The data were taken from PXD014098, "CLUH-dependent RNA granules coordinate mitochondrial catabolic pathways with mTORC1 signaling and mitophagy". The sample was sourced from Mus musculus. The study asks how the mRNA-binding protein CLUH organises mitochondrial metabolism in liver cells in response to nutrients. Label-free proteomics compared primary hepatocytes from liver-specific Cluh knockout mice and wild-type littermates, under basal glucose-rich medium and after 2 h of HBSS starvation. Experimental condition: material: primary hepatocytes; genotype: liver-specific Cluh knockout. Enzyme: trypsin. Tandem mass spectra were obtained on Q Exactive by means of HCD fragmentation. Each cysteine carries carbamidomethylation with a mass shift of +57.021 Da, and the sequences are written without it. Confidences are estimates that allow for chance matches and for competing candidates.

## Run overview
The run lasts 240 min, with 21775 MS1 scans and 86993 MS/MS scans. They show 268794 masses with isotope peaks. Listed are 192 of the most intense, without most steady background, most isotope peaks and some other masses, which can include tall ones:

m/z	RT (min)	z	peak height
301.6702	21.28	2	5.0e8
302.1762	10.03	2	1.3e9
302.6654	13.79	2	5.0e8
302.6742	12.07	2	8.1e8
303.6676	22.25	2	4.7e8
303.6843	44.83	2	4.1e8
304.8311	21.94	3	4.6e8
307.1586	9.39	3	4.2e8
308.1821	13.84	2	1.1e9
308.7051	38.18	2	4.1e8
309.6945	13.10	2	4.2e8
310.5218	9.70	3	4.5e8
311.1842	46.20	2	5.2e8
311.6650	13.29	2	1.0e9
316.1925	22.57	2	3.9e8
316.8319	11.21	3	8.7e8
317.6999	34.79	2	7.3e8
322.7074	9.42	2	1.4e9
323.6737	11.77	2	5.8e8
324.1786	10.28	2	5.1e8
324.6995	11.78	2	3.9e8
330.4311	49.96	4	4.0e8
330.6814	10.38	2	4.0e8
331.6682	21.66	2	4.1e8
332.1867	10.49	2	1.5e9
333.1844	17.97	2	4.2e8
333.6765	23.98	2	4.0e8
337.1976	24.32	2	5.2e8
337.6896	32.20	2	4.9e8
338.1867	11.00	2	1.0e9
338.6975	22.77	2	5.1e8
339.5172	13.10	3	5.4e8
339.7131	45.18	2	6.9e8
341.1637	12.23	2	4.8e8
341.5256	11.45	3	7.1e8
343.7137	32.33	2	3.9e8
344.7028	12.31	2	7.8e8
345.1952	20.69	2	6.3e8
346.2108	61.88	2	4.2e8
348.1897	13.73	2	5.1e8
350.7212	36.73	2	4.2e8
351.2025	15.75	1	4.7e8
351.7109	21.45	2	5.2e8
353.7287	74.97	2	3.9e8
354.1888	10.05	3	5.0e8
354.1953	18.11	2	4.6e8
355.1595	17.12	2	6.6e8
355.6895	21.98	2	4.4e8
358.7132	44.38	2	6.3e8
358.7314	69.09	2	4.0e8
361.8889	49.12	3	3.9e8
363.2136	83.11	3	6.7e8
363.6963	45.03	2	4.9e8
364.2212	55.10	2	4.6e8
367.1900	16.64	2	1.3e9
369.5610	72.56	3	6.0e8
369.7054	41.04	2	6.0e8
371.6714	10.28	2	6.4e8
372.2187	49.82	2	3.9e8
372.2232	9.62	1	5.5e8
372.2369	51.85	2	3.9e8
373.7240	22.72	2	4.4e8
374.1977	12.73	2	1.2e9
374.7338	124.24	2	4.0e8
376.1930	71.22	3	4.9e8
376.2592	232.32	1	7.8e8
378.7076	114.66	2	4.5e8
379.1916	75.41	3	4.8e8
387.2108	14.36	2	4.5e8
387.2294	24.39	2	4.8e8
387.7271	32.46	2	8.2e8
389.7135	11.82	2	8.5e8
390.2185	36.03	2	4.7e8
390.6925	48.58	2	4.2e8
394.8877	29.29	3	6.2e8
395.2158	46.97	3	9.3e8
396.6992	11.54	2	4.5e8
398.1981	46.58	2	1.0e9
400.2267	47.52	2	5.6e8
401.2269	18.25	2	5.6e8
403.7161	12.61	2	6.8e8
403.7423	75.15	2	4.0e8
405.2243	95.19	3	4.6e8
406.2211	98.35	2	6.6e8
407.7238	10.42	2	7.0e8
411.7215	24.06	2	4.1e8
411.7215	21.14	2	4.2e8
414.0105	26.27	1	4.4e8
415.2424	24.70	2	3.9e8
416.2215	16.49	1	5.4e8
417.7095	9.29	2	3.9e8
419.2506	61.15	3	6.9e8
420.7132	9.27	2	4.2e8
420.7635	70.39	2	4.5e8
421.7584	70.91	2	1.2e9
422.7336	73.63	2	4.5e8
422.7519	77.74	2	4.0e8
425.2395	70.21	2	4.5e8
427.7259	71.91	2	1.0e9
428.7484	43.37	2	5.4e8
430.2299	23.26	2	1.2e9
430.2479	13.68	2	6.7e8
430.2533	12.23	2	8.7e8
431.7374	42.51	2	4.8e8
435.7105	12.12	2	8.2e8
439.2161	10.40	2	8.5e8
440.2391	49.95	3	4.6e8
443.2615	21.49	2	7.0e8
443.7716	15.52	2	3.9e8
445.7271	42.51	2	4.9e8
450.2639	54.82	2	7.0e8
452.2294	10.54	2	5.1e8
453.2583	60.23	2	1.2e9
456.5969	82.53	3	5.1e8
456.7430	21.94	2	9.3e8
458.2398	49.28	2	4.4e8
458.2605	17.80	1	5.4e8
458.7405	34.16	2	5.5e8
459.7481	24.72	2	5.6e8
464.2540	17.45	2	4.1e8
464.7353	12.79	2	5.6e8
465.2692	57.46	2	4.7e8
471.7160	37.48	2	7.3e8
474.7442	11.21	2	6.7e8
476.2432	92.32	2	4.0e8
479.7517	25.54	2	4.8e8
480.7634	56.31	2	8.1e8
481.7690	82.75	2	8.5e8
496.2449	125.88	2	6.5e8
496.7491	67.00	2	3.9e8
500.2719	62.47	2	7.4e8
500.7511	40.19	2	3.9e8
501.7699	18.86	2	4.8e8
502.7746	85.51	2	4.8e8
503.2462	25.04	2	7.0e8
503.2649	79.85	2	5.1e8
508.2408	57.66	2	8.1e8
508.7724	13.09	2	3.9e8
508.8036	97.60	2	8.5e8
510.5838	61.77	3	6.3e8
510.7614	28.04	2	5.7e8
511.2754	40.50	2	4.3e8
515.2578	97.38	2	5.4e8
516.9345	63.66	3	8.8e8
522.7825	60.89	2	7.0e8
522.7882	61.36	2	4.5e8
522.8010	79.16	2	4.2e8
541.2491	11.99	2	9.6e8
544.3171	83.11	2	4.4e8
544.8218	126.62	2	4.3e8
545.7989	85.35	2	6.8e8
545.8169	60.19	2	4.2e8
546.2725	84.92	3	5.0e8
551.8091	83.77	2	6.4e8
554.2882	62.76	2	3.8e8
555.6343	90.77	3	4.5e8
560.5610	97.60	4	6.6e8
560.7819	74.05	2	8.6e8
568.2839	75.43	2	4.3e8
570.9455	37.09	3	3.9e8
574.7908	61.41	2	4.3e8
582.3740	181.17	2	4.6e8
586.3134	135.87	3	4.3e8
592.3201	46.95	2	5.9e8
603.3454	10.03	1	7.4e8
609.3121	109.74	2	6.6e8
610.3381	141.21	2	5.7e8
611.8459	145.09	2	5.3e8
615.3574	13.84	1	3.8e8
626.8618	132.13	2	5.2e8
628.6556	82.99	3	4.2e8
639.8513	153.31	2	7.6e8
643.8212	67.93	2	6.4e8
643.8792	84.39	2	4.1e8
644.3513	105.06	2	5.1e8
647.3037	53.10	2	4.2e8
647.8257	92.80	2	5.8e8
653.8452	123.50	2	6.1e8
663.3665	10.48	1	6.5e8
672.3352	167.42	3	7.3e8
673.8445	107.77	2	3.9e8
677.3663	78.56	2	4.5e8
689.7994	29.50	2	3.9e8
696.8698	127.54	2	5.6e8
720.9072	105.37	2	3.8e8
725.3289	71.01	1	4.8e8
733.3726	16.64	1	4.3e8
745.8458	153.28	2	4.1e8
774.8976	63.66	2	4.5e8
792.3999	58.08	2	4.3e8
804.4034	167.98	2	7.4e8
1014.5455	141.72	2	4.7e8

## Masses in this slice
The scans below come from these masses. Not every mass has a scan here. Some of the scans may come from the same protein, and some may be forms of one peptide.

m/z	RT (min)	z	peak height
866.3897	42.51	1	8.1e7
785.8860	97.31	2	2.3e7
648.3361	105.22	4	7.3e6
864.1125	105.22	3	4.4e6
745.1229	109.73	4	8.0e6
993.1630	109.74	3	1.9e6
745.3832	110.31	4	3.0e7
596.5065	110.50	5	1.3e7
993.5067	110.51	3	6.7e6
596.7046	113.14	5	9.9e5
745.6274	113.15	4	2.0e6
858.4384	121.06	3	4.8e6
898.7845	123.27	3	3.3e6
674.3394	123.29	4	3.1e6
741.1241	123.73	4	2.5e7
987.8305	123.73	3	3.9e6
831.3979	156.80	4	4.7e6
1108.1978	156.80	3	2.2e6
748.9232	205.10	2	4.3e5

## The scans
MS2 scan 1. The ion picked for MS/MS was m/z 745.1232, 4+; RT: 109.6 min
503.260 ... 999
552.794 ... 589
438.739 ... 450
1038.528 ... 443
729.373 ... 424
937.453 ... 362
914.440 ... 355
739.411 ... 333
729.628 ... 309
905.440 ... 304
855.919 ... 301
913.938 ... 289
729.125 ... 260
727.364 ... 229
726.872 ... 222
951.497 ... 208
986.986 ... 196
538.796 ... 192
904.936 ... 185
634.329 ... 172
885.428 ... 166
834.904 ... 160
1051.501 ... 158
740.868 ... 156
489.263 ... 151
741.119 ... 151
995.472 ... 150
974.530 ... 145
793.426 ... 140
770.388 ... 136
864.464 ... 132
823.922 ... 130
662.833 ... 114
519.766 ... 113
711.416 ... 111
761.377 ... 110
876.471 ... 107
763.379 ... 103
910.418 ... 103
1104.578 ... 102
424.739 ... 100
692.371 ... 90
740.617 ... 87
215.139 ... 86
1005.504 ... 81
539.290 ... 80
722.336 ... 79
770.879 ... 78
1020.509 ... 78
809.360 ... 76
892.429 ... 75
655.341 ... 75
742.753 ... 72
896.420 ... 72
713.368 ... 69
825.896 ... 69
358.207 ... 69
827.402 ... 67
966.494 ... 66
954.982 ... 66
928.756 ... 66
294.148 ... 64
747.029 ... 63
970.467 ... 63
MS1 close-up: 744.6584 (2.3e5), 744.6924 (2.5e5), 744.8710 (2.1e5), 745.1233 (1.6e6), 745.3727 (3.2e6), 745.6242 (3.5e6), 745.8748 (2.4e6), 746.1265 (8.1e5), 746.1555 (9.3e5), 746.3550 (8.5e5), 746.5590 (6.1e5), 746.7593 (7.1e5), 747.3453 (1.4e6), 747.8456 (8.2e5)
Peak annotations: 215.139 (internal TL) | 294.148 (y2) | 438.739 (b8++) | 503.260 (b9++) | 519.766 (y9++) | 539.290 (b5) | 552.794 (b10++) | 634.329 (b11++) | 655.341 (y12++) | 662.833 (b12++) | 692.371 (y5) | 711.416 (a7) | 726.872 (b13++) | 729.125 (precursor-CH4SO++++) | 729.373 (precursor-CH4SO++++ isotope) | 729.628 (precursor-CH4SO++++ 2nd isotope) | 739.411 (b7) | 740.617 (precursor-H2O++++) | 740.868 (precursor-NH3++++) | 741.119 (precursor-NH3++++ isotope) | 747.029 (y20+++) | 761.377 (b14-H2O++) | 763.379 (y14++) | 770.388 (b14++) | 793.426 (y6) | 823.922 (y16-CH4SO++) | 825.896 (b15-H2O++) | 827.402 (y15++) | 834.904 (b15++) | 855.919 (y16++) | 864.464 (y7) | 876.471 (b8) | 885.428 (b16++) | 904.936 (b17-H2O++) | 905.440 (b17-H2O++ isotope) | 913.938 (b17++) | 914.440 (b17++ isotope) | 937.453 (y17++) | 951.497 (y8) | 954.982 (y18-CH4SO++) | 970.467 (b18++) | 974.530 (y9-CH4SO) | 986.986 (y18++) | 1005.504 (b9) | 1020.509 (y9-H2O) | 1038.528 (y9) | 1051.501 (y19++) | 1104.578 (b10)
Ranking:
* [Gln->pyro-Glu]-QRTGLSIHEVYGQSETGISSATLREM[Oxidation]K: confident, 99%
From: Acyl-coenzyme A synthetase ACSM1, mitochondrial (Acsm1, Q91VA0)

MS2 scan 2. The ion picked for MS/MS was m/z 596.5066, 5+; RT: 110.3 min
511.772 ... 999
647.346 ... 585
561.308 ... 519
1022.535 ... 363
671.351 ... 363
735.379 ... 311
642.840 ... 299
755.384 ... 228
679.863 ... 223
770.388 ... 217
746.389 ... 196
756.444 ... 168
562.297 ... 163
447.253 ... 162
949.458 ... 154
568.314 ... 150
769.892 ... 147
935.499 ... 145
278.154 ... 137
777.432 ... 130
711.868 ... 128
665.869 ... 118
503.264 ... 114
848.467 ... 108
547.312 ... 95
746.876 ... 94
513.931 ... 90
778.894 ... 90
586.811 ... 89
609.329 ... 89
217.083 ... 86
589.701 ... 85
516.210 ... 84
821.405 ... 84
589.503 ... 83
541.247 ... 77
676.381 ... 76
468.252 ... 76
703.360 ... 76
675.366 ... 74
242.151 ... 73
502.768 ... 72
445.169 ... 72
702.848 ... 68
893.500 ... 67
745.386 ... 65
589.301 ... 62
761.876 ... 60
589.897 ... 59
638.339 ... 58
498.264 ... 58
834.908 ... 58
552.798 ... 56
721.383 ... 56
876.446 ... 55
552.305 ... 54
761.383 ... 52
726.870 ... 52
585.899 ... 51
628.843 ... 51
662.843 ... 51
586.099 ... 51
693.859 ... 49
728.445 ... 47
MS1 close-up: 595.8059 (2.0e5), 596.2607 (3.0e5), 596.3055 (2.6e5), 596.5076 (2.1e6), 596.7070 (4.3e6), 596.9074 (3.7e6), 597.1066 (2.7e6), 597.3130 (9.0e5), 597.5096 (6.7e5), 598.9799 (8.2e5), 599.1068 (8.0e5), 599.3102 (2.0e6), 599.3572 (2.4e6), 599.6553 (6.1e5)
Peak annotations: 217.083 (internal SE) | 278.154 (y2) | 447.253 (b8++) | 468.252 (y8++) | 502.768 (b9-H2O++) | 503.264 (b9-NH3++) | 511.772 (b9++) | 552.305 (b10-H2O++) | 552.798 (b10-NH3++) | 561.308 (b10++) | 568.314 (y10++) | 638.339 (y12-H2O++) | 642.840 (b11++) | 647.346 (y12++) | 662.843 (b12-NH3++) | 671.351 (b12++) | 676.381 (y5) | 703.360 (y13-NH3++) | 711.868 (y13++) | 726.870 (b13-NH3++) | 728.445 (a7) | 735.379 (b13++) | 745.386 (precursor++++) | 746.876 (y14-NH3++) | 755.384 (y14++) | 756.444 (b7) | 769.892 (b14-H2O++) | 770.388 (b14-NH3++) | 777.432 (y6) | 778.894 (b14++) | 834.908 (b15-NH3++) | 848.467 (y7) | 893.500 (b8) | 935.499 (y8) | 1022.535 (b9)
Ranking:
* QRTGLSIHEVYGQSETGISSATLREMK: confident, 99%
From: Acyl-coenzyme A synthetase ACSM1, mitochondrial (Acsm1, Q91VA0)

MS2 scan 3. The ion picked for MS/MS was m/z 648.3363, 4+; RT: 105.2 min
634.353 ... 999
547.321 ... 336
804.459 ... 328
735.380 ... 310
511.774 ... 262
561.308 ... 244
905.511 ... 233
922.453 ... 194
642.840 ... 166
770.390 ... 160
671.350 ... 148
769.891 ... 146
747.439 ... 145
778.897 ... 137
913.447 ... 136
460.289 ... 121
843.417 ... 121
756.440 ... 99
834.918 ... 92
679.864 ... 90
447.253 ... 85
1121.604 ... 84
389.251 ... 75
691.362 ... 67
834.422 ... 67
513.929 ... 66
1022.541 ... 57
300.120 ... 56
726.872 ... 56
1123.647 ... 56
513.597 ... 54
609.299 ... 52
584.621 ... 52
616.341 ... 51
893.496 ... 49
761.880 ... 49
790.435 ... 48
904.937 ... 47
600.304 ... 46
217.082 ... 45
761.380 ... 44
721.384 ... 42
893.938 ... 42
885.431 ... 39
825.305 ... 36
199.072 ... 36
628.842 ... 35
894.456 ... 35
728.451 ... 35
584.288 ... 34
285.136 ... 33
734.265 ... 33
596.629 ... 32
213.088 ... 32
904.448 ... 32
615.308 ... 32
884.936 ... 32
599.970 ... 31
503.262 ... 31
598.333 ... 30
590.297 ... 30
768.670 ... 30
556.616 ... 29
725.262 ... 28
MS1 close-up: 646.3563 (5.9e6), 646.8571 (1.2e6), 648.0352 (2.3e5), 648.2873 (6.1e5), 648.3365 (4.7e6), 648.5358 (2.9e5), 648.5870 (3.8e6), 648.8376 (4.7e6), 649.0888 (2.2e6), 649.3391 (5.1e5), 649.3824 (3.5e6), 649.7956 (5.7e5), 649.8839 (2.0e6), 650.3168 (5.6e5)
Compared with scan 2, the neutral mass is about 388.18 Da lighter. The peaks in common include that scan's b8++, b9, b9++, b10++, b11++, b12++, b13++ and b14++. Shifted by that mass: scan 2's y6 to 389.251 (y3 here), y7 to 460.289 (y4 here), y8 to 547.321 (y5 here).
Peak annotations: 199.072 (internal SE-H2O) | 217.082 (internal SE) | 389.251 (y3) | 447.253 (b8++) | 460.289 (y4) | 503.262 (b9-NH3++) | 511.774 (b9++) | 547.321 (y5) | 561.308 (b10++) | 615.308 (b17+++) | 616.341 (y6-H2O) | 634.353 (y6) | 642.840 (b11++) | 671.350 (b12++) | 726.872 (b13-NH3++) | 735.380 (b13++) | 747.439 (y7) | 756.440 (b7) | 769.891 (b14-H2O++) | 770.390 (b14-NH3++) | 778.897 (b14++) | 804.459 (y8) | 843.417 (b15++) | 884.936 (b16-H2O++) | 885.431 (b16-NH3++) | 893.496 (b8) | 893.938 (b16++) | 905.511 (y9) | 913.447 (b17-H2O++) | 922.453 (b17++) | 1022.541 (b9) | 1121.604 (b10)
Ranking:
* QRTGLSIHEVYGQSETGISSATLR: probable, 90%
* RQTGLSIHEVYGQSETGISSATLR: unlikely, 5%
The order of two neighbouring residues is in doubt.
From: Acyl-coenzyme A synthetase ACSM1, mitochondrial (Acsm1, Q91VA0)

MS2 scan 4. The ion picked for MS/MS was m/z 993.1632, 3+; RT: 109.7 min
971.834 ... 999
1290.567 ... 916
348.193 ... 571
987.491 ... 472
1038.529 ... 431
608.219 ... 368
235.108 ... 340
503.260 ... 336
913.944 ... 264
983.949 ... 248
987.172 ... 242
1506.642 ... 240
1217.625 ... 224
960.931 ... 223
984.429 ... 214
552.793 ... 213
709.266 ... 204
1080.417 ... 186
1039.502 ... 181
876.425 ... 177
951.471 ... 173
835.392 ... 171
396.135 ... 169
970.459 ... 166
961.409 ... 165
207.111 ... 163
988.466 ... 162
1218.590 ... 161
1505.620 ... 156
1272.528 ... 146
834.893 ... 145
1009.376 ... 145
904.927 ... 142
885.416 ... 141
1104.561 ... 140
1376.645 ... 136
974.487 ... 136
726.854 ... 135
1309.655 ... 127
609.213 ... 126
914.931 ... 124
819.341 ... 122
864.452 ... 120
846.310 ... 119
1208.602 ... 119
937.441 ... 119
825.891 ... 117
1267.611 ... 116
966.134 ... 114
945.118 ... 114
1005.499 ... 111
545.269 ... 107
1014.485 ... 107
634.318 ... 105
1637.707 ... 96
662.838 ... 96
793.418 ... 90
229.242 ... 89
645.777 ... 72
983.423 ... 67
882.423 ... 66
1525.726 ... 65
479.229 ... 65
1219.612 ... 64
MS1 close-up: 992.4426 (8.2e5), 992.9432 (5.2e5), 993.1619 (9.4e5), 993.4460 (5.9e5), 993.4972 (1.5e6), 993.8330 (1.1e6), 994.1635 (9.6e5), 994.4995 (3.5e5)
Same neutral mass as scan 1, in a different charge state and at about the same time. The peaks in common include scan 1's b15++, b16++, b17++, b18++, y6, y7, y9 and y17++.
Peak annotations: 503.260 (b9++) | 552.793 (b10++) | 634.318 (b11++) | 662.838 (b12++) | 726.854 (b13++) | 793.418 (y6) | 825.891 (b15-H2O++) | 834.893 (b15++) | 835.392 (b15++ isotope) | 864.452 (y7) | 876.425 (b16-H2O++) | 885.416 (b16++) | 904.927 (b17-H2O++) | 913.944 (b17++) | 937.441 (y17++) | 951.471 (y8) | 970.459 (b18++) | 987.172 (precursor-H2O+++) | 987.491 (precursor-NH3+++) | 988.466 (b9-NH3) | 1005.499 (b9) | 1038.529 (y9) | 1104.561 (b10) | 1208.602 (y11) | 1267.611 (y23-H2O++) | 1309.655 (y12) | 1525.726 (y14)
Ranking:
* [Gln->pyro-Glu]-QRTGLSIHEVYGQSETGISSATLREM[Oxidation]K: probable, 90%
From: Acyl-coenzyme A synthetase ACSM1, mitochondrial (Acsm1, Q91VA0)

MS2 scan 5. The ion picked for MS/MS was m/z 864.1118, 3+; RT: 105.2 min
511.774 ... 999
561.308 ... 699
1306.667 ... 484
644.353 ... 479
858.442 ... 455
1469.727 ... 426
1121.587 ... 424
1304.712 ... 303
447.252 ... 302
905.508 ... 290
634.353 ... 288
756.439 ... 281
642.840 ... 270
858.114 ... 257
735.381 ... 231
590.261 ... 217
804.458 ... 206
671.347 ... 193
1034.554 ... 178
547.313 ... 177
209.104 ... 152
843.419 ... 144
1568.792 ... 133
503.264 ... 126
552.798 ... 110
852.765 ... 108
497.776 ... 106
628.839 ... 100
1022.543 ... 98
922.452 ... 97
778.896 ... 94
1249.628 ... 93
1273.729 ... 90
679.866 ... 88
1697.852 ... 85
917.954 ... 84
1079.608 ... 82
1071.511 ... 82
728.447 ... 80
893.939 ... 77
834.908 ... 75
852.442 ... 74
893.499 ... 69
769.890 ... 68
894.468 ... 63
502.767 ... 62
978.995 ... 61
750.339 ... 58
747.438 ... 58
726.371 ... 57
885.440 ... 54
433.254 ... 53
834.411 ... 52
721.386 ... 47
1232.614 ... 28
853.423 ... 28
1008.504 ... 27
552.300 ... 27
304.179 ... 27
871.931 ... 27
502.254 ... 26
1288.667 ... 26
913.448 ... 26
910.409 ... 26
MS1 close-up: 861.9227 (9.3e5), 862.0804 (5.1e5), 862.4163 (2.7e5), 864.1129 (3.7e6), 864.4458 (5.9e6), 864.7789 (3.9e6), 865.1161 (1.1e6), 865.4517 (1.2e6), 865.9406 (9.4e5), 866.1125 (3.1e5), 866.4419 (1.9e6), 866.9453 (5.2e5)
Same neutral mass as scan 3, at another charge and at about the same time. The peaks in common include that scan's b15++, b16++, b17++, y5, y6, y7, y8 and y9.
Peak annotations: 447.252 (b8++) | 502.767 (b9-H2O++) | 503.264 (b9-NH3++) | 511.774 (b9++) | 547.313 (y5) | 552.300 (b10-H2O++) | 552.798 (b10-NH3++) | 561.308 (b10++) | 634.353 (y6) | 642.840 (b11++) | 671.347 (b12++) | 726.371 (b13-H2O++) | 728.447 (a7) | 735.381 (b13++) | 747.438 (y7) | 756.439 (b7) | 769.890 (b14-H2O++) | 778.896 (b14++) | 804.458 (y8) | 834.411 (b15-H2O++) | 834.908 (b15-NH3++) | 843.419 (b15++) | 858.114 (precursor-H2O+++) | 858.442 (precursor-NH3+++) | 893.499 (b8) | 893.939 (b16++) | 905.508 (y9) | 913.448 (b17-H2O++) | 917.954 (y17++) | 922.452 (b17++) | 978.995 (b18++) | 1022.543 (b9) | 1034.554 (y10) | 1232.614 (y12-NH3) | 1249.628 (y12) | 1288.667 (y13-H2O) | 1306.667 (y13) | 1568.792 (y15) | 1697.852 (y16)
Ranking:
* QRTGLSIHEVYGQSETGISSATLR: confident, 99%
From: Acyl-coenzyme A synthetase ACSM1, mitochondrial (Acsm1, Q91VA0)

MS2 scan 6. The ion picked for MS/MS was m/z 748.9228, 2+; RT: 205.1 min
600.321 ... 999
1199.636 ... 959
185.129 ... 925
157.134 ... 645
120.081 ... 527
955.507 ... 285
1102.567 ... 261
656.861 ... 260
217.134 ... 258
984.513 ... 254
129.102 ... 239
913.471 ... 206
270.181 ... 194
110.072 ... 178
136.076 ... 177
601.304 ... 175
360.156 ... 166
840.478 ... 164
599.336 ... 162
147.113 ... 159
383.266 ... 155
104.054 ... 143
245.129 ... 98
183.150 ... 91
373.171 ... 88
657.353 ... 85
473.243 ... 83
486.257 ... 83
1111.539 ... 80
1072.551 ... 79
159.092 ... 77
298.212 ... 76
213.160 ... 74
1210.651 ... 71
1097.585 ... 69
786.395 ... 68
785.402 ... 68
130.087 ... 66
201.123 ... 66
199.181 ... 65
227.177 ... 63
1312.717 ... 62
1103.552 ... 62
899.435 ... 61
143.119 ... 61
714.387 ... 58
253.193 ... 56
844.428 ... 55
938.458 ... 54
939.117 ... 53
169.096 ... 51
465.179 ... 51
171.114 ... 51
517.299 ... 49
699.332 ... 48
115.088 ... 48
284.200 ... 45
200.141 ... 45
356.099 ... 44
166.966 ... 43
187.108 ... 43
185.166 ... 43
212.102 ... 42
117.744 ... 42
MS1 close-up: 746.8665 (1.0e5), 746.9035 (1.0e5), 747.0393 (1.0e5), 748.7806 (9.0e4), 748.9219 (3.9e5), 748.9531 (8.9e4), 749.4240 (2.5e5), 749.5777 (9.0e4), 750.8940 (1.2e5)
Peak annotations: 120.081 (immonium F) | 129.102 (y1-H2O) | 130.087 (y1-NH3) | 147.113 (y1) | 157.134 (a2) | 185.129 (b2) | 199.181 (internal IL-CO) | 217.134 (internal PF-CO) | 227.177 (internal IL) | 245.129 (internal PF) | 298.212 (b3) | 360.156 (internal PFD) | 373.171 (y3) | 486.257 (y4) | 599.336 (y5) | 600.321 (y10++) | 656.861 (y11++) | 657.353 (b6) | 840.478 (y7) | 955.507 (y8) | 1102.567 (y9) | 1199.636 (y10) | 1312.717 (y11)
Ranking:
* AILPFDLQIID[Dehydrated]EK: likely, 70%
* AILPFDLQIIDE[Dehydrated]K: unlikely, 20%
The doubt is over which residue is modified.
From: Acyl-coenzyme A synthetase ACSM1, mitochondrial (Acsm1, Q91VA0)

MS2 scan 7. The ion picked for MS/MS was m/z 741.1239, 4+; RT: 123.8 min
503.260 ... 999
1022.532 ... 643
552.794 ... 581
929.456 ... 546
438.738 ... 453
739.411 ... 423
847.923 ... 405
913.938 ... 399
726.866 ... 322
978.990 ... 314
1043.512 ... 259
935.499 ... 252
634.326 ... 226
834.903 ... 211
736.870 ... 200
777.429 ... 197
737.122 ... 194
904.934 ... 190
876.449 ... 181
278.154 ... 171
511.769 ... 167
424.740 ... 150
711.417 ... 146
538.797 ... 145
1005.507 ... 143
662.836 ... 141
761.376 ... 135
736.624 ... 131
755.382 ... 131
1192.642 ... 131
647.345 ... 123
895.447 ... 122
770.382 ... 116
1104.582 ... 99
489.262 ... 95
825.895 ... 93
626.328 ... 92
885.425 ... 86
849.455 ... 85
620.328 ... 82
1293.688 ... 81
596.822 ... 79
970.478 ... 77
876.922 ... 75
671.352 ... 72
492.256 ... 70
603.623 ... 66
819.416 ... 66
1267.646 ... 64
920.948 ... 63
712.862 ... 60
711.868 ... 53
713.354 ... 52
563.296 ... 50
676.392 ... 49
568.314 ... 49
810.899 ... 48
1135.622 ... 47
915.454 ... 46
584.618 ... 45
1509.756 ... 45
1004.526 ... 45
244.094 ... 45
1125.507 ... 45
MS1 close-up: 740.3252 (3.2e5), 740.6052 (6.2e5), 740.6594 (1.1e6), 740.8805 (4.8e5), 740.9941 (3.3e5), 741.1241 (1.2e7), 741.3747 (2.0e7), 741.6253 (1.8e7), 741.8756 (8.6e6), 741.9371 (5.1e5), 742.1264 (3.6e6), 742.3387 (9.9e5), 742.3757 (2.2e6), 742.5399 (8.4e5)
Compared with scan 1, the neutral mass is about 16.00 Da lighter. Recurring here: that scan's b11++, b12++, b13++, b14++, b15++, b16++, b17++ and b18++. Moved by the same mass, divided by the ion's charge: that scan's y2 to 278.154, y6 to 777.429, y8 to 935.499, y9 to 1022.532, y9++ to 511.769.
Peak annotations: 278.154 (y2) | 424.740 (y7++) | 438.738 (b8++) | 503.260 (b9++) | 511.769 (y9++) | 552.794 (b10++) | 563.296 (y4) | 568.314 (y10++) | 596.822 (y11++) | 626.328 (b6) | 634.326 (b11++) | 647.345 (y12++) | 662.836 (b12++) | 711.417 (a7) | 711.868 (y13++) | 726.866 (b13++) | 736.624 (precursor-H2O++++) | 736.870 (precursor-NH3++++) | 737.122 (precursor-NH3++++ isotope) | 739.411 (b7) | 755.382 (y14++) | 761.376 (b14-H2O++) | 770.382 (b14++) | 777.429 (y6) | 810.899 (y15-NH3++) | 819.416 (y15++) | 825.895 (b15-H2O++) | 834.903 (b15++) | 847.923 (y16++) | 876.922 (b16-NH3++) | 885.425 (b16++) | 895.447 (b25+++) | 904.934 (b17-H2O++) | 913.938 (b17++) | 920.948 (y17-NH3++) | 929.456 (y17++) | 935.499 (y8) | 970.478 (b18++) | 978.990 (y18++) | 1004.526 (y9-H2O) | 1005.507 (b9) | 1022.532 (y9) | 1043.512 (y19++) | 1104.582 (b10) | 1135.622 (y10) | 1192.642 (y11) | 1267.646 (b11) | 1293.688 (y12) | 1509.756 (y14)
Ranking:
* [Gln->pyro-Glu]-QRTGLSIHEVYGQSETGISSATLREMK: confident, 99%
From: Acyl-coenzyme A synthetase ACSM1, mitochondrial (Acsm1, Q91VA0)

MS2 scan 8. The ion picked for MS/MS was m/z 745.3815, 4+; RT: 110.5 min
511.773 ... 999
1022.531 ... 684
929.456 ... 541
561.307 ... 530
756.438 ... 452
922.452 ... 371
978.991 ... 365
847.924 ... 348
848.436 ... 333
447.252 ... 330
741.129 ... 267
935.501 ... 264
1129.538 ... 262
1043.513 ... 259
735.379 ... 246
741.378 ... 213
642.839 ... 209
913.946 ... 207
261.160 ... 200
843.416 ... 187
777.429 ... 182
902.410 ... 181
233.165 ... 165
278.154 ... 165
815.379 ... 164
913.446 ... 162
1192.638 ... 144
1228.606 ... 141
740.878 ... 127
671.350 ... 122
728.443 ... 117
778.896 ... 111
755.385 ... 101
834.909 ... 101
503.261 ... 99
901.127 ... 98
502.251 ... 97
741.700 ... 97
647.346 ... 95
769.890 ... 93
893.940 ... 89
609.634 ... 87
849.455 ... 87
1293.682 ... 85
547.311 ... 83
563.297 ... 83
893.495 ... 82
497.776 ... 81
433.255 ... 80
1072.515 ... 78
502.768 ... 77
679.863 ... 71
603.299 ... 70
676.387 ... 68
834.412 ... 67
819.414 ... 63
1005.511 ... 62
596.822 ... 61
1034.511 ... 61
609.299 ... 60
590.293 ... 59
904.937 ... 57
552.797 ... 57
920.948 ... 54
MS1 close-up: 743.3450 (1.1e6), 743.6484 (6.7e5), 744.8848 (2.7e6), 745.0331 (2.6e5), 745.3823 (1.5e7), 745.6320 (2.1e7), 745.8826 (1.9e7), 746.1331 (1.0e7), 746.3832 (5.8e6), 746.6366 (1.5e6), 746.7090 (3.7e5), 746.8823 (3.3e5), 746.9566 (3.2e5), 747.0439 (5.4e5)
The same neutral mass as scan 2, at another charge and at about the same time. Shared peaks include that scan's b13++, b14++, y2, y5, y6, y8, y12++ and y14++.
Peak annotations: 278.154 (y2) | 447.252 (b8++) | 502.768 (b9-H2O++) | 503.261 (b9-NH3++) | 511.773 (b9++) | 552.797 (b10-NH3++) | 561.307 (b10++) | 563.297 (y4) | 596.822 (y11++) | 642.839 (b11++) | 647.346 (y12++) | 671.350 (b12++) | 676.387 (y5) | 728.443 (a7) | 735.379 (b13++) | 740.878 (precursor-H2O++++) | 741.129 (precursor-NH3++++) | 741.378 (precursor-NH3++++ isotope) | 741.700 (y20+++) | 755.385 (y14++) | 756.438 (b7) | 769.890 (b14-H2O++) | 777.429 (y6) | 778.896 (b14++) | 819.414 (y15++) | 834.412 (b15-H2O++) | 834.909 (b15-NH3++) | 843.416 (b15++) | 847.924 (y16++) | 893.495 (b8) | 893.940 (b16++) | 901.127 (b25+++) | 913.446 (b17-H2O++) | 913.946 (b17-NH3++) | 920.948 (y17-NH3++) | 922.452 (b17++) | 929.456 (y17++) | 935.501 (y8) | 978.991 (b18++) | 1005.511 (b9-NH3) | 1022.531 (b9) | 1034.511 (y19-H2O++) | 1043.513 (y19++) | 1192.638 (y11) | 1293.682 (y12)
Ranking:
* QRTGLSIHEVYGQSETGISSATLREMK: confident, 98%
From: Acyl-coenzyme A synthetase ACSM1, mitochondrial (Acsm1, Q91VA0)
Further peaks fit a co-eluting peptide: IFVGGLSPDTPEEK [z=2] - 261.160 (b2) | 502.251 (y4) | 603.299 (y5) | 815.379 (y7) | 902.410 (y8) | 1072.515 (y10) | 1129.538 (y11) | 1228.606 (y12)

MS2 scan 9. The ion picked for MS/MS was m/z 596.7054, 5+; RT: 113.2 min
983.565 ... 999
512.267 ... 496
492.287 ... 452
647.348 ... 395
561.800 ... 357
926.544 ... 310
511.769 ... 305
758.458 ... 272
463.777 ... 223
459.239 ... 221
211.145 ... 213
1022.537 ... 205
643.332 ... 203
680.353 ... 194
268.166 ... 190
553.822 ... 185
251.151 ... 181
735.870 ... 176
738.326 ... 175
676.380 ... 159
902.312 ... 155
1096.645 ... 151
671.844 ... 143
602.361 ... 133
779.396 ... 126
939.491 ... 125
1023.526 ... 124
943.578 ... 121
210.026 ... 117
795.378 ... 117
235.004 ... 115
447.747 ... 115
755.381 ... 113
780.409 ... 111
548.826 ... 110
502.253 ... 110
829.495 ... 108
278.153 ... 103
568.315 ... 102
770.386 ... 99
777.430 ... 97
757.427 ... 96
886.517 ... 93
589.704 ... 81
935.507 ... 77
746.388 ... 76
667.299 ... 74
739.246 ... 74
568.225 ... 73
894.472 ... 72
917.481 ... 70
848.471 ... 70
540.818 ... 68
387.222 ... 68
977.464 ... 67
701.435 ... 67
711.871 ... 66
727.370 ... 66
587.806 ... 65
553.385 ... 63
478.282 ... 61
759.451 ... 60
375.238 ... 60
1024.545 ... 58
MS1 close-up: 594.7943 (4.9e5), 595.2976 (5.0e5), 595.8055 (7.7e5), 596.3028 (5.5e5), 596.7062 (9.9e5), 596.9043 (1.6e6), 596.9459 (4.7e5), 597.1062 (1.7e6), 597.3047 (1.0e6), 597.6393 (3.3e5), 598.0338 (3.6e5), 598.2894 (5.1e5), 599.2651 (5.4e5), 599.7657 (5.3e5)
Relative to scan 8, this peptide measures about 0.99 Da heavier. The peaks in common include that scan's y2, y5, y6, y8, y12++ and y14++. Moved by the same mass, divided by the ion's charge: that scan's b7 to 757.427, b8 to 894.472, b8++ to 447.747, b9 to 1023.526, b9++ to 512.267.
Peak annotations: 251.151 (internal IH) | 278.153 (y2) | 447.747 (b8++) | 511.769 (y9++) | 512.267 (b9++) | 561.800 (b10++) | 568.315 (y10++) | 643.332 (b11++) | 647.348 (y12++) | 671.844 (b12++) | 676.380 (y5) | 711.871 (y13++) | 727.370 (b13-NH3++) | 735.870 (b13++) | 746.388 (y14-H2O++) | 755.381 (y14++) | 757.427 (b7) | 770.386 (b14-H2O++) | 777.430 (y6) | 779.396 (b14++) | 848.471 (y7) | 894.472 (b8) | 917.481 (y8-H2O) | 935.507 (y8) | 1022.537 (y9) | 1023.526 (b9)
Ranking:
* Q[Deamidated]RTGLSIHEVYGQSETGISSATLREMK: probable, 95%
From: Acyl-coenzyme A synthetase ACSM1, mitochondrial (Acsm1, Q91VA0)

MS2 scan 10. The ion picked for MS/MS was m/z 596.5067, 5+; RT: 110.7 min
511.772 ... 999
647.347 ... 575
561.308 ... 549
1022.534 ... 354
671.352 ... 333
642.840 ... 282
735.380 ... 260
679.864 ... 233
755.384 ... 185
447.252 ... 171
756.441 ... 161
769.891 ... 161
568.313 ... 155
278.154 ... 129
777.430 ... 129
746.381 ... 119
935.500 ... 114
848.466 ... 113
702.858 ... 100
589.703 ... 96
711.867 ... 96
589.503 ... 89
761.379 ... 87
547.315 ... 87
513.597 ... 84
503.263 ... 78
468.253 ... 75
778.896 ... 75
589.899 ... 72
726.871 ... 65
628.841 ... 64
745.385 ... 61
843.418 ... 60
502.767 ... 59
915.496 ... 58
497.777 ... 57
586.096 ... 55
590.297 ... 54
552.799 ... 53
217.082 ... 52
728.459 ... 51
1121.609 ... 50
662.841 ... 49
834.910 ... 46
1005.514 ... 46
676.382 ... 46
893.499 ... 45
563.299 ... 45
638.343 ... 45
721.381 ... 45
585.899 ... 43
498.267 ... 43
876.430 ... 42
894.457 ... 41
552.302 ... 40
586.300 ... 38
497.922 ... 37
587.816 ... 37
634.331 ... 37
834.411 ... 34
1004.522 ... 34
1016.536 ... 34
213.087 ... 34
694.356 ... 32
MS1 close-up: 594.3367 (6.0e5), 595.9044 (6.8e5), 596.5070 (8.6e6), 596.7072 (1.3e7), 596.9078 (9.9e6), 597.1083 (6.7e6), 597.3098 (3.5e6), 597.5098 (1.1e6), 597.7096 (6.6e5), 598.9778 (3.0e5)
The same neutral mass as scan 8, in a different charge state and at about the same time. Shared peaks include that scan's b15++, y2, y4, y5, y6, y8, y12++ and y14++.
Peak annotations: 217.082 (internal SE) | 278.154 (y2) | 447.252 (b8++) | 468.253 (y8++) | 502.767 (b9-H2O++) | 503.263 (b9-NH3++) | 511.772 (b9++) | 552.302 (b10-H2O++) | 552.799 (b10-NH3++) | 561.308 (b10++) | 563.299 (y4) | 568.313 (y10++) | 587.816 (y11-H2O++) | 634.331 (b11-NH3++) | 638.343 (y12-H2O++) | 642.840 (b11++) | 647.347 (y12++) | 662.841 (b12-NH3++) | 671.352 (b12++) | 676.382 (y5) | 702.858 (y13-H2O++) | 711.867 (y13++) | 726.871 (b13-NH3++) | 735.380 (b13++) | 745.385 (precursor++++) | 746.381 (y14-H2O++) | 755.384 (y14++) | 756.441 (b7) | 769.891 (b14-H2O++) | 777.430 (y6) | 778.896 (b14++) | 834.411 (b15-H2O++) | 834.910 (b15-NH3++) | 843.418 (b15++) | 848.466 (y7) | 893.499 (b8) | 935.500 (y8) | 1004.522 (b9-H2O) | 1005.514 (b9-NH3) | 1022.534 (b9) | 1121.609 (b10)
Ranking:
* QRTGLSIHEVYGQSETGISSATLREMK: confident, 98%
From: Acyl-coenzyme A synthetase ACSM1, mitochondrial (Acsm1, Q91VA0)

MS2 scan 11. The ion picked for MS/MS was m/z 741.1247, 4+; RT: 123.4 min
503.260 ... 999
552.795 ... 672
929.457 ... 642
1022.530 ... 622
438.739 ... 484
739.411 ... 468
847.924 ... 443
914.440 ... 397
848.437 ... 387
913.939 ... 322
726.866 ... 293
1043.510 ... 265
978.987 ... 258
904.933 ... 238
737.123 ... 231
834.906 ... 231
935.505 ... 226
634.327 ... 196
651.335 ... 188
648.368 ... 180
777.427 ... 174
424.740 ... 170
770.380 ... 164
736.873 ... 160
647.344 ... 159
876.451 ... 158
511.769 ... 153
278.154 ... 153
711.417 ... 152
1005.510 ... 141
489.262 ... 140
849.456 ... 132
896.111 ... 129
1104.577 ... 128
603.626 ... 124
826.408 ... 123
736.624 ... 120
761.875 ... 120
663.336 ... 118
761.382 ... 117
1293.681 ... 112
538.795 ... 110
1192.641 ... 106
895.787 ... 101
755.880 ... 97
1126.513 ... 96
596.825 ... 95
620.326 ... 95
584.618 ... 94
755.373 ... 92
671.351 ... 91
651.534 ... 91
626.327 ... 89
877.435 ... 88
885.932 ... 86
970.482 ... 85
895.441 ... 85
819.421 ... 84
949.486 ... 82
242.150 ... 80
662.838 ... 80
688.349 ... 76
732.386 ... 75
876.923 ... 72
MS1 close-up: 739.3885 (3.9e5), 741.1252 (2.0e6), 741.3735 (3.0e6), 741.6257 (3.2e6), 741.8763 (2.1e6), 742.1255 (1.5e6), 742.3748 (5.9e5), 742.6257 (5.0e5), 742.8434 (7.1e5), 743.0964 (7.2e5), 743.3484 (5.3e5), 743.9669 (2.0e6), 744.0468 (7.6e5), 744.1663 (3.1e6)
Same precursor as scan 7 and at about the same time. Recurring here: that scan's y12, y12++, y14++, y15++, y16++, y17++, y18++ and y19++.
Peak annotations: 278.154 (y2) | 424.740 (y7++) | 438.739 (b8++) | 503.260 (b9++) | 511.769 (y9++) | 552.795 (b10++) | 596.825 (y11++) | 626.327 (b6) | 634.327 (b11++) | 647.344 (y12++) | 662.838 (b12++) | 663.336 (b12++ isotope) | 711.417 (a7) | 726.866 (b13++) | 736.624 (precursor-H2O++++) | 736.873 (precursor-NH3++++) | 737.123 (precursor-NH3++++ isotope) | 739.411 (b7) | 755.373 (y14++) | 755.880 (y14++ isotope) | 761.382 (b14-H2O++) | 761.875 (b14-NH3++) | 770.380 (b14++) | 777.427 (y6) | 819.421 (y15++) | 834.906 (b15++) | 847.924 (y16++) | 876.923 (b16-NH3++) | 895.441 (b25+++) | 904.933 (b17-H2O++) | 913.939 (b17++) | 914.440 (b17++ isotope) | 929.457 (y17++) | 935.505 (y8) | 970.482 (b18++) | 978.987 (y18++) | 1005.510 (b9) | 1022.530 (y9) | 1043.510 (y19++) | 1104.577 (b10) | 1192.641 (y11) | 1293.681 (y12)
Ranking:
* [Gln->pyro-Glu]-QRTGLSIHEVYGQSETGISSATLREMK: confident, 99%
From: Acyl-coenzyme A synthetase ACSM1, mitochondrial (Acsm1, Q91VA0)

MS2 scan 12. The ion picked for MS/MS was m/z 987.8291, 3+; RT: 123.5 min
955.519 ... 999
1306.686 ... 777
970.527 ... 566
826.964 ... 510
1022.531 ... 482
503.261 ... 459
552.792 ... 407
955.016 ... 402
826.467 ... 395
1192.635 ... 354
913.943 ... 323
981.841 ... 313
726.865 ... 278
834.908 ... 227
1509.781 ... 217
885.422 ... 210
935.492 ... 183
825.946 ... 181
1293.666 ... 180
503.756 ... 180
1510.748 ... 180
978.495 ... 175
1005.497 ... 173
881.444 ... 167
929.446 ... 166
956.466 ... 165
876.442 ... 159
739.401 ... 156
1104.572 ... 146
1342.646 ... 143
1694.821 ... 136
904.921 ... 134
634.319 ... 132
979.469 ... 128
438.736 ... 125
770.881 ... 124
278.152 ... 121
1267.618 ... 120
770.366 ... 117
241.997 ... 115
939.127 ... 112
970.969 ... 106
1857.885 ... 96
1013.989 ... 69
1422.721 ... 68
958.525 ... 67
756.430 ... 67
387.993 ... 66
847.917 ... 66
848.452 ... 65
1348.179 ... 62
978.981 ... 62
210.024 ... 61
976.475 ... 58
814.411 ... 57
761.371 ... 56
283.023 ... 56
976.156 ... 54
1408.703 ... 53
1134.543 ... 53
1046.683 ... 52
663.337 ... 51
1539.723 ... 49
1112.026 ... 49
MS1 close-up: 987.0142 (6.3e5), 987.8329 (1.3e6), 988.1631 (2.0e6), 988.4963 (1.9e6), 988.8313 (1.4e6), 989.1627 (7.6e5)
The same neutral mass as scan 7, in a different charge state and at about the same time. The peaks in common include scan 7's y8, y9, y11, y12, y14, y16++, y17++ and y18++.
Peak annotations: 278.152 (y2) | 438.736 (b8++) | 503.261 (b9++) | 552.792 (b10++) | 634.319 (b11++) | 726.865 (b13++) | 739.401 (b7) | 761.371 (b14-H2O++) | 770.366 (b14++) | 834.908 (b15++) | 847.917 (y16++) | 848.452 (y7) | 885.422 (b16++) | 904.921 (b17-H2O++) | 913.943 (b17++) | 929.446 (y17++) | 935.492 (y8) | 978.981 (y18++) | 981.841 (precursor-H2O+++) | 1005.497 (b9) | 1013.989 (b19++) | 1022.531 (y9) | 1104.572 (b10) | 1112.026 (y20++) | 1134.543 (b22-H2O++) | 1192.635 (y11) | 1267.618 (b11) | 1293.666 (y12) | 1342.646 (b25++) | 1422.721 (y13) | 1509.781 (y14) | 1539.723 (b14) | 1694.821 (y16) | 1857.885 (y17)
Ranking:
* [Gln->pyro-Glu]-QRTGLSIHEVYGQSETGISSATLREMK: confident, 99%
From: Acyl-coenzyme A synthetase ACSM1, mitochondrial (Acsm1, Q91VA0)

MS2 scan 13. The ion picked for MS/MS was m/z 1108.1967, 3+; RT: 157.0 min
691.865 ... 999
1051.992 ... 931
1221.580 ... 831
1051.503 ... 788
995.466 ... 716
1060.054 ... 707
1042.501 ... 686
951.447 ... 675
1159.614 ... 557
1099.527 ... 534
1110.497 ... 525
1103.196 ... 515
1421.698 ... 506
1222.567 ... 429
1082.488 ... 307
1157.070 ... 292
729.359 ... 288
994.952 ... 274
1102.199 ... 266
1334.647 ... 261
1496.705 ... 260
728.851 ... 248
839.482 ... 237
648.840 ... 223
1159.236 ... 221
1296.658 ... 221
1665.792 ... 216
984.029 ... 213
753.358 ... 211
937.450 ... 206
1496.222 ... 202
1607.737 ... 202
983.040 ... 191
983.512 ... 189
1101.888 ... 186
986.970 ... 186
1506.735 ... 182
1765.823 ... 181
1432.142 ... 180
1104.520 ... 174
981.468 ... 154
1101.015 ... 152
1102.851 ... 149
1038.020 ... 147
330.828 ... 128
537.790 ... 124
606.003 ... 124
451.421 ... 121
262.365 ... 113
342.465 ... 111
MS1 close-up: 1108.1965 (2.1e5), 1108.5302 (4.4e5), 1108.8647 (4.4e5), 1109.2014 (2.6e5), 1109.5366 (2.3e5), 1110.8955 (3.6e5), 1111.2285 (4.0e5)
Peak annotations: 648.840 (b11++) | 728.851 (b12++) | 729.359 (b12++ isotope) | 753.358 (y5) | 951.447 (b17++) | 994.952 (b18++) | 1042.501 (b19-H2O++) | 1051.503 (b19++) | 1082.488 (y18++) | 1099.527 (b20-NH3++) | 1102.199 (precursor-H2O+++) | 1159.614 (b10) | 1221.580 (y9) | 1296.658 (b11) | 1421.698 (y11) | 1765.823 (y15)
Ranking:
* TSNLRFPTLEHCTTGGESLLPEEYEQWK: probable, 90%
From: Acyl-coenzyme A synthetase ACSM1, mitochondrial (Acsm1, Q91VA0)

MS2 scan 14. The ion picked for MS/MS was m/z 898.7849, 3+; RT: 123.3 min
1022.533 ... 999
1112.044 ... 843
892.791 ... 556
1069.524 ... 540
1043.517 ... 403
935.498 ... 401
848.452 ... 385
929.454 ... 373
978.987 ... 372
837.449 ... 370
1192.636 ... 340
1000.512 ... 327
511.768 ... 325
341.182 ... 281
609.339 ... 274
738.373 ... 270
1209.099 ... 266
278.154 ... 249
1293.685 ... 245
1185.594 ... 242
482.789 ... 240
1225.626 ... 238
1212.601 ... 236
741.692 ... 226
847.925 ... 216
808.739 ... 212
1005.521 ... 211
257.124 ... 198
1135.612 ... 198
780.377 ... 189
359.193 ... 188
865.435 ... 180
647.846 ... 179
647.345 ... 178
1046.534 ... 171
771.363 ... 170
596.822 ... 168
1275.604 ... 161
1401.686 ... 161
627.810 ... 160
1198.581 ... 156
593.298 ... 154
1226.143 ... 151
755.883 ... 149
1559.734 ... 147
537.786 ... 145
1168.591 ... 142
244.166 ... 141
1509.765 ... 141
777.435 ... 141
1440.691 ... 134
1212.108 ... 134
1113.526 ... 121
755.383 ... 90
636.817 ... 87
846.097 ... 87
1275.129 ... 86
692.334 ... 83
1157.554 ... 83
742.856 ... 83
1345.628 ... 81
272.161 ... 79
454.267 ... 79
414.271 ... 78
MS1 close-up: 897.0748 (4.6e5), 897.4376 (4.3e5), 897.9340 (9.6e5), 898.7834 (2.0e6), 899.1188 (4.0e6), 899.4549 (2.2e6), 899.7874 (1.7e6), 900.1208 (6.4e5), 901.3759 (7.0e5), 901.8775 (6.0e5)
Relative to scan 2, this peptide measures about 284.16 Da lighter. The peaks in common include that scan's y2, y6, y8, y12++ and y14++. Moved by the same mass, divided by the ion's charge: scan 2's b8 to 609.339 (b6 here), b9 to 738.373 (b7 here), b13++ to 593.298 (b11++ here), b14++ to 636.817 (b12++ here).
Peak annotations: 244.166 (a3) | 272.161 (b3) | 278.154 (y2) | 341.182 (b4-H2O) | 359.193 (b4) | 454.267 (b5-H2O) | 511.768 (y9++) | 593.298 (b11++) | 596.822 (y11++) | 609.339 (b6) | 627.810 (b12-H2O++) | 636.817 (b12++) | 647.345 (y12++) | 647.846 (y12++ isotope) | 692.334 (b13-H2O++) | 738.373 (b7) | 742.856 (b14-H2O++) | 755.383 (y14++) | 755.883 (y14++ isotope) | 771.363 (b15-H2O++) | 777.435 (y6) | 780.377 (b15++) | 837.449 (b8) | 846.097 (y23+++) | 847.925 (y16++) | 892.791 (precursor-H2O+++) | 929.454 (y17++) | 935.498 (y8) | 978.987 (y18++) | 1000.512 (b9) | 1022.533 (y9) | 1043.517 (y19++) | 1112.044 (y20++) | 1135.612 (y10) | 1168.591 (y21++) | 1185.594 (b11) | 1192.636 (y11) | 1209.099 (b23++) | 1212.108 (y22++) | 1212.601 (y22++ isotope) | 1293.685 (y12) | 1509.765 (y14) | 1559.734 (b15)
Ranking:
* TGLSIHEVYGQSETGISSATLREMK: confident, 99%
From: Acyl-coenzyme A synthetase ACSM1, mitochondrial (Acsm1, Q91VA0)

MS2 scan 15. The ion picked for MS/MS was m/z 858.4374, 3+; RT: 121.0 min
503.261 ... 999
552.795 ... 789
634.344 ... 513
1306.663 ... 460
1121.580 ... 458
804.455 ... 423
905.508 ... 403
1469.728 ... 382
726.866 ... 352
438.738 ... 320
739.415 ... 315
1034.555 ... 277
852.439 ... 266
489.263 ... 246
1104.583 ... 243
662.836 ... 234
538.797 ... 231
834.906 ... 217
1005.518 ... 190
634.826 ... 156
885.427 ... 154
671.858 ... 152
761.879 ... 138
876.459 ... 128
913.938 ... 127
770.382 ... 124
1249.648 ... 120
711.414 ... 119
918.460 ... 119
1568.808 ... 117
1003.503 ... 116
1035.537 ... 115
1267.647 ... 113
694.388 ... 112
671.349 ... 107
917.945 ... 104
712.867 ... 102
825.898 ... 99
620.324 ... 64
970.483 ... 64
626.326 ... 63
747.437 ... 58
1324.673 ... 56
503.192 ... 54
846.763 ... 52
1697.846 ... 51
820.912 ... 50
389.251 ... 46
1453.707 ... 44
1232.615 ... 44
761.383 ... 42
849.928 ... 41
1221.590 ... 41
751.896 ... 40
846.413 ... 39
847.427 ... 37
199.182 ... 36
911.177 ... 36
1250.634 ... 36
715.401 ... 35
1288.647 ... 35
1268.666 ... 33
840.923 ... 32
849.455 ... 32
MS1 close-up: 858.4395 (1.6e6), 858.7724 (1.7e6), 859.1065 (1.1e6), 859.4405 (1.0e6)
Relative to scan 5, the neutral mass is about 17.02 Da lighter. The peaks in common include scan 5's y8, y9, y10, y12, y13, y15, y16 and y17++. Shifted by that mass, divided by the ion's charge: that scan's b7 to 739.415, b8++ to 438.738, b9 to 1005.518, b9++ to 503.261, b10++ to 552.795.
Peak annotations: 389.251 (y3) | 438.738 (b8++) | 503.261 (b9++) | 552.795 (b10++) | 626.326 (b6) | 662.836 (b12++) | 711.414 (a7) | 726.866 (b13++) | 739.415 (b7) | 747.437 (y7) | 761.383 (b14-H2O++) | 761.879 (b14-NH3++) | 770.382 (b14++) | 804.455 (y8) | 825.898 (b15-H2O++) | 834.906 (b15++) | 852.439 (precursor-H2O+++) | 885.427 (b16++) | 905.508 (y9) | 913.938 (b17++) | 917.945 (y17++) | 970.483 (b18++) | 1005.518 (b9) | 1034.555 (y10) | 1104.583 (b10) | 1121.580 (y11) | 1232.615 (y12-NH3) | 1249.648 (y12) | 1250.634 (b11-NH3) | 1267.647 (b11) | 1288.647 (y13-H2O) | 1306.663 (y13) | 1324.673 (b12) | 1469.728 (y14) | 1568.808 (y15) | 1697.846 (y16)
Ranking:
* [Gln->pyro-Glu]-QRTGLSIHEVYGQSETGISSATLR: confident, 99%
From: Acyl-coenzyme A synthetase ACSM1, mitochondrial (Acsm1, Q91VA0)

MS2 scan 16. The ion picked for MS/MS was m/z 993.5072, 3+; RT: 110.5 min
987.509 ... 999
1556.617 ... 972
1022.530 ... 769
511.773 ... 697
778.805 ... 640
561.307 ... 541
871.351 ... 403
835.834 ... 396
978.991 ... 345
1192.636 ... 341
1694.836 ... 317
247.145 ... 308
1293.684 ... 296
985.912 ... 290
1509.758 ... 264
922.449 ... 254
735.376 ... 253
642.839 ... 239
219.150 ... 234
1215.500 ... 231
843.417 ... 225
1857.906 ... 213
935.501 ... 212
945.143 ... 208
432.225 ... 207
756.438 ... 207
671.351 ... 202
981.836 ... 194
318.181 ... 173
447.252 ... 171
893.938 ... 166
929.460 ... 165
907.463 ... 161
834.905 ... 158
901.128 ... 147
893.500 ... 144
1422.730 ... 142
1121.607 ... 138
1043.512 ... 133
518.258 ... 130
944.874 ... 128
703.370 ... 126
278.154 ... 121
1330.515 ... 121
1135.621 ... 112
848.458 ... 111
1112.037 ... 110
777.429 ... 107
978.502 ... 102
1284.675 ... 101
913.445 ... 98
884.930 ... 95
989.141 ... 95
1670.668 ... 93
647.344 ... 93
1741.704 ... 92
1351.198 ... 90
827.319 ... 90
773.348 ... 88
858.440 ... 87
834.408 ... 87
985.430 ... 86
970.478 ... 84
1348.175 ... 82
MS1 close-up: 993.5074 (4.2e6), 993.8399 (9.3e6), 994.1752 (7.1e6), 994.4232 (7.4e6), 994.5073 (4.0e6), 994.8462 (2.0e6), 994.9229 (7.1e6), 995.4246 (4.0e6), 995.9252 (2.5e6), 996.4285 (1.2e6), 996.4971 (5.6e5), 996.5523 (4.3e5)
The same neutral mass as scan 10, at another charge and at about the same time. Shared peaks include scan 10's b12++, b13++, b15++, y2, y6, y7, y8 and y12++.
Peak annotations: 278.154 (y2) | 447.252 (b8++) | 511.773 (b9++) | 561.307 (b10++) | 642.839 (b11++) | 647.344 (y12++) | 671.351 (b12++) | 735.376 (b13++) | 756.438 (b7) | 777.429 (y6) | 834.408 (b15-H2O++) | 834.905 (b15-NH3++) | 843.417 (b15++) | 848.458 (y7) | 884.930 (b16-H2O++) | 893.500 (b8) | 893.938 (b16++) | 913.445 (b17-H2O++) | 922.449 (b17++) | 929.460 (y17++) | 935.501 (y8) | 970.478 (b18-NH3++) | 978.991 (b18++) | 987.509 (precursor-H2O+++) | 1022.530 (b9) | 1043.512 (y19++) | 1112.037 (y20++) | 1121.607 (b10) | 1135.621 (y10) | 1192.636 (y11) | 1284.675 (b11) | 1293.684 (y12) | 1351.198 (b25++) | 1422.730 (y13) | 1509.758 (y14) | 1694.836 (y16) | 1857.906 (y17)
Ranking:
* QRTGLSIHEVYGQSETGISSATLREMK: confident, 98%
From: Acyl-coenzyme A synthetase ACSM1, mitochondrial (Acsm1, Q91VA0)

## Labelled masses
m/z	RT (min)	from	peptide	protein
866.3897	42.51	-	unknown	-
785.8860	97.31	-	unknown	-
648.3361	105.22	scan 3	QRTGLSIHEVYGQSETGISSATLR	Acsm1
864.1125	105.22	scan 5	QRTGLSIHEVYGQSETGISSATLR	Acsm1
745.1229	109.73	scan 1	[Gln->pyro-Glu]-QRTGLSIHEVYGQSETGISSATLREM[Oxidation]K	Acsm1
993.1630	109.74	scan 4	[Gln->pyro-Glu]-QRTGLSIHEVYGQSETGISSATLREM[Oxidation]K	Acsm1
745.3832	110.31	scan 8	QRTGLSIHEVYGQSETGISSATLREMK	Acsm1
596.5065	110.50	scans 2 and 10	QRTGLSIHEVYGQSETGISSATLREMK	Acsm1
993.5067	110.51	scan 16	QRTGLSIHEVYGQSETGISSATLREMK	Acsm1
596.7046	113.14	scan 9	Q[Deamidated]RTGLSIHEVYGQSETGISSATLREMK	Acsm1
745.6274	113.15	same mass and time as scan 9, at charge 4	Q[Deamidated]RTGLSIHEVYGQSETGISSATLREMK	Acsm1
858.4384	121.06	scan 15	[Gln->pyro-Glu]-QRTGLSIHEVYGQSETGISSATLR	Acsm1
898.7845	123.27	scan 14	TGLSIHEVYGQSETGISSATLREMK	Acsm1
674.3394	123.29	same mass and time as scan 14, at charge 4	TGLSIHEVYGQSETGISSATLREMK	Acsm1
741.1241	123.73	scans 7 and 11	[Gln->pyro-Glu]-QRTGLSIHEVYGQSETGISSATLREMK	Acsm1
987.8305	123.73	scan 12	[Gln->pyro-Glu]-QRTGLSIHEVYGQSETGISSATLREMK	Acsm1
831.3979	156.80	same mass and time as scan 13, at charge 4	TSNLRFPTLEHCTTGGESLLPEEYEQWK	Acsm1
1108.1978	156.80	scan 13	TSNLRFPTLEHCTTGGESLLPEEYEQWK	Acsm1
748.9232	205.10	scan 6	AILPFDLQIID[Dehydrated]EK (site uncertain)	Acsm1

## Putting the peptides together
- Scans 1, 2, 3, 4, 5, 6, 7, 8, 9, 10, 11, 12, 13, 14, 15 and 16: 5 peptides of Acyl-coenzyme A synthetase ACSM1, mitochondrial (Acsm1, Q91VA0). These scans cover residues 325-379 and 388-400 of its 573 residues.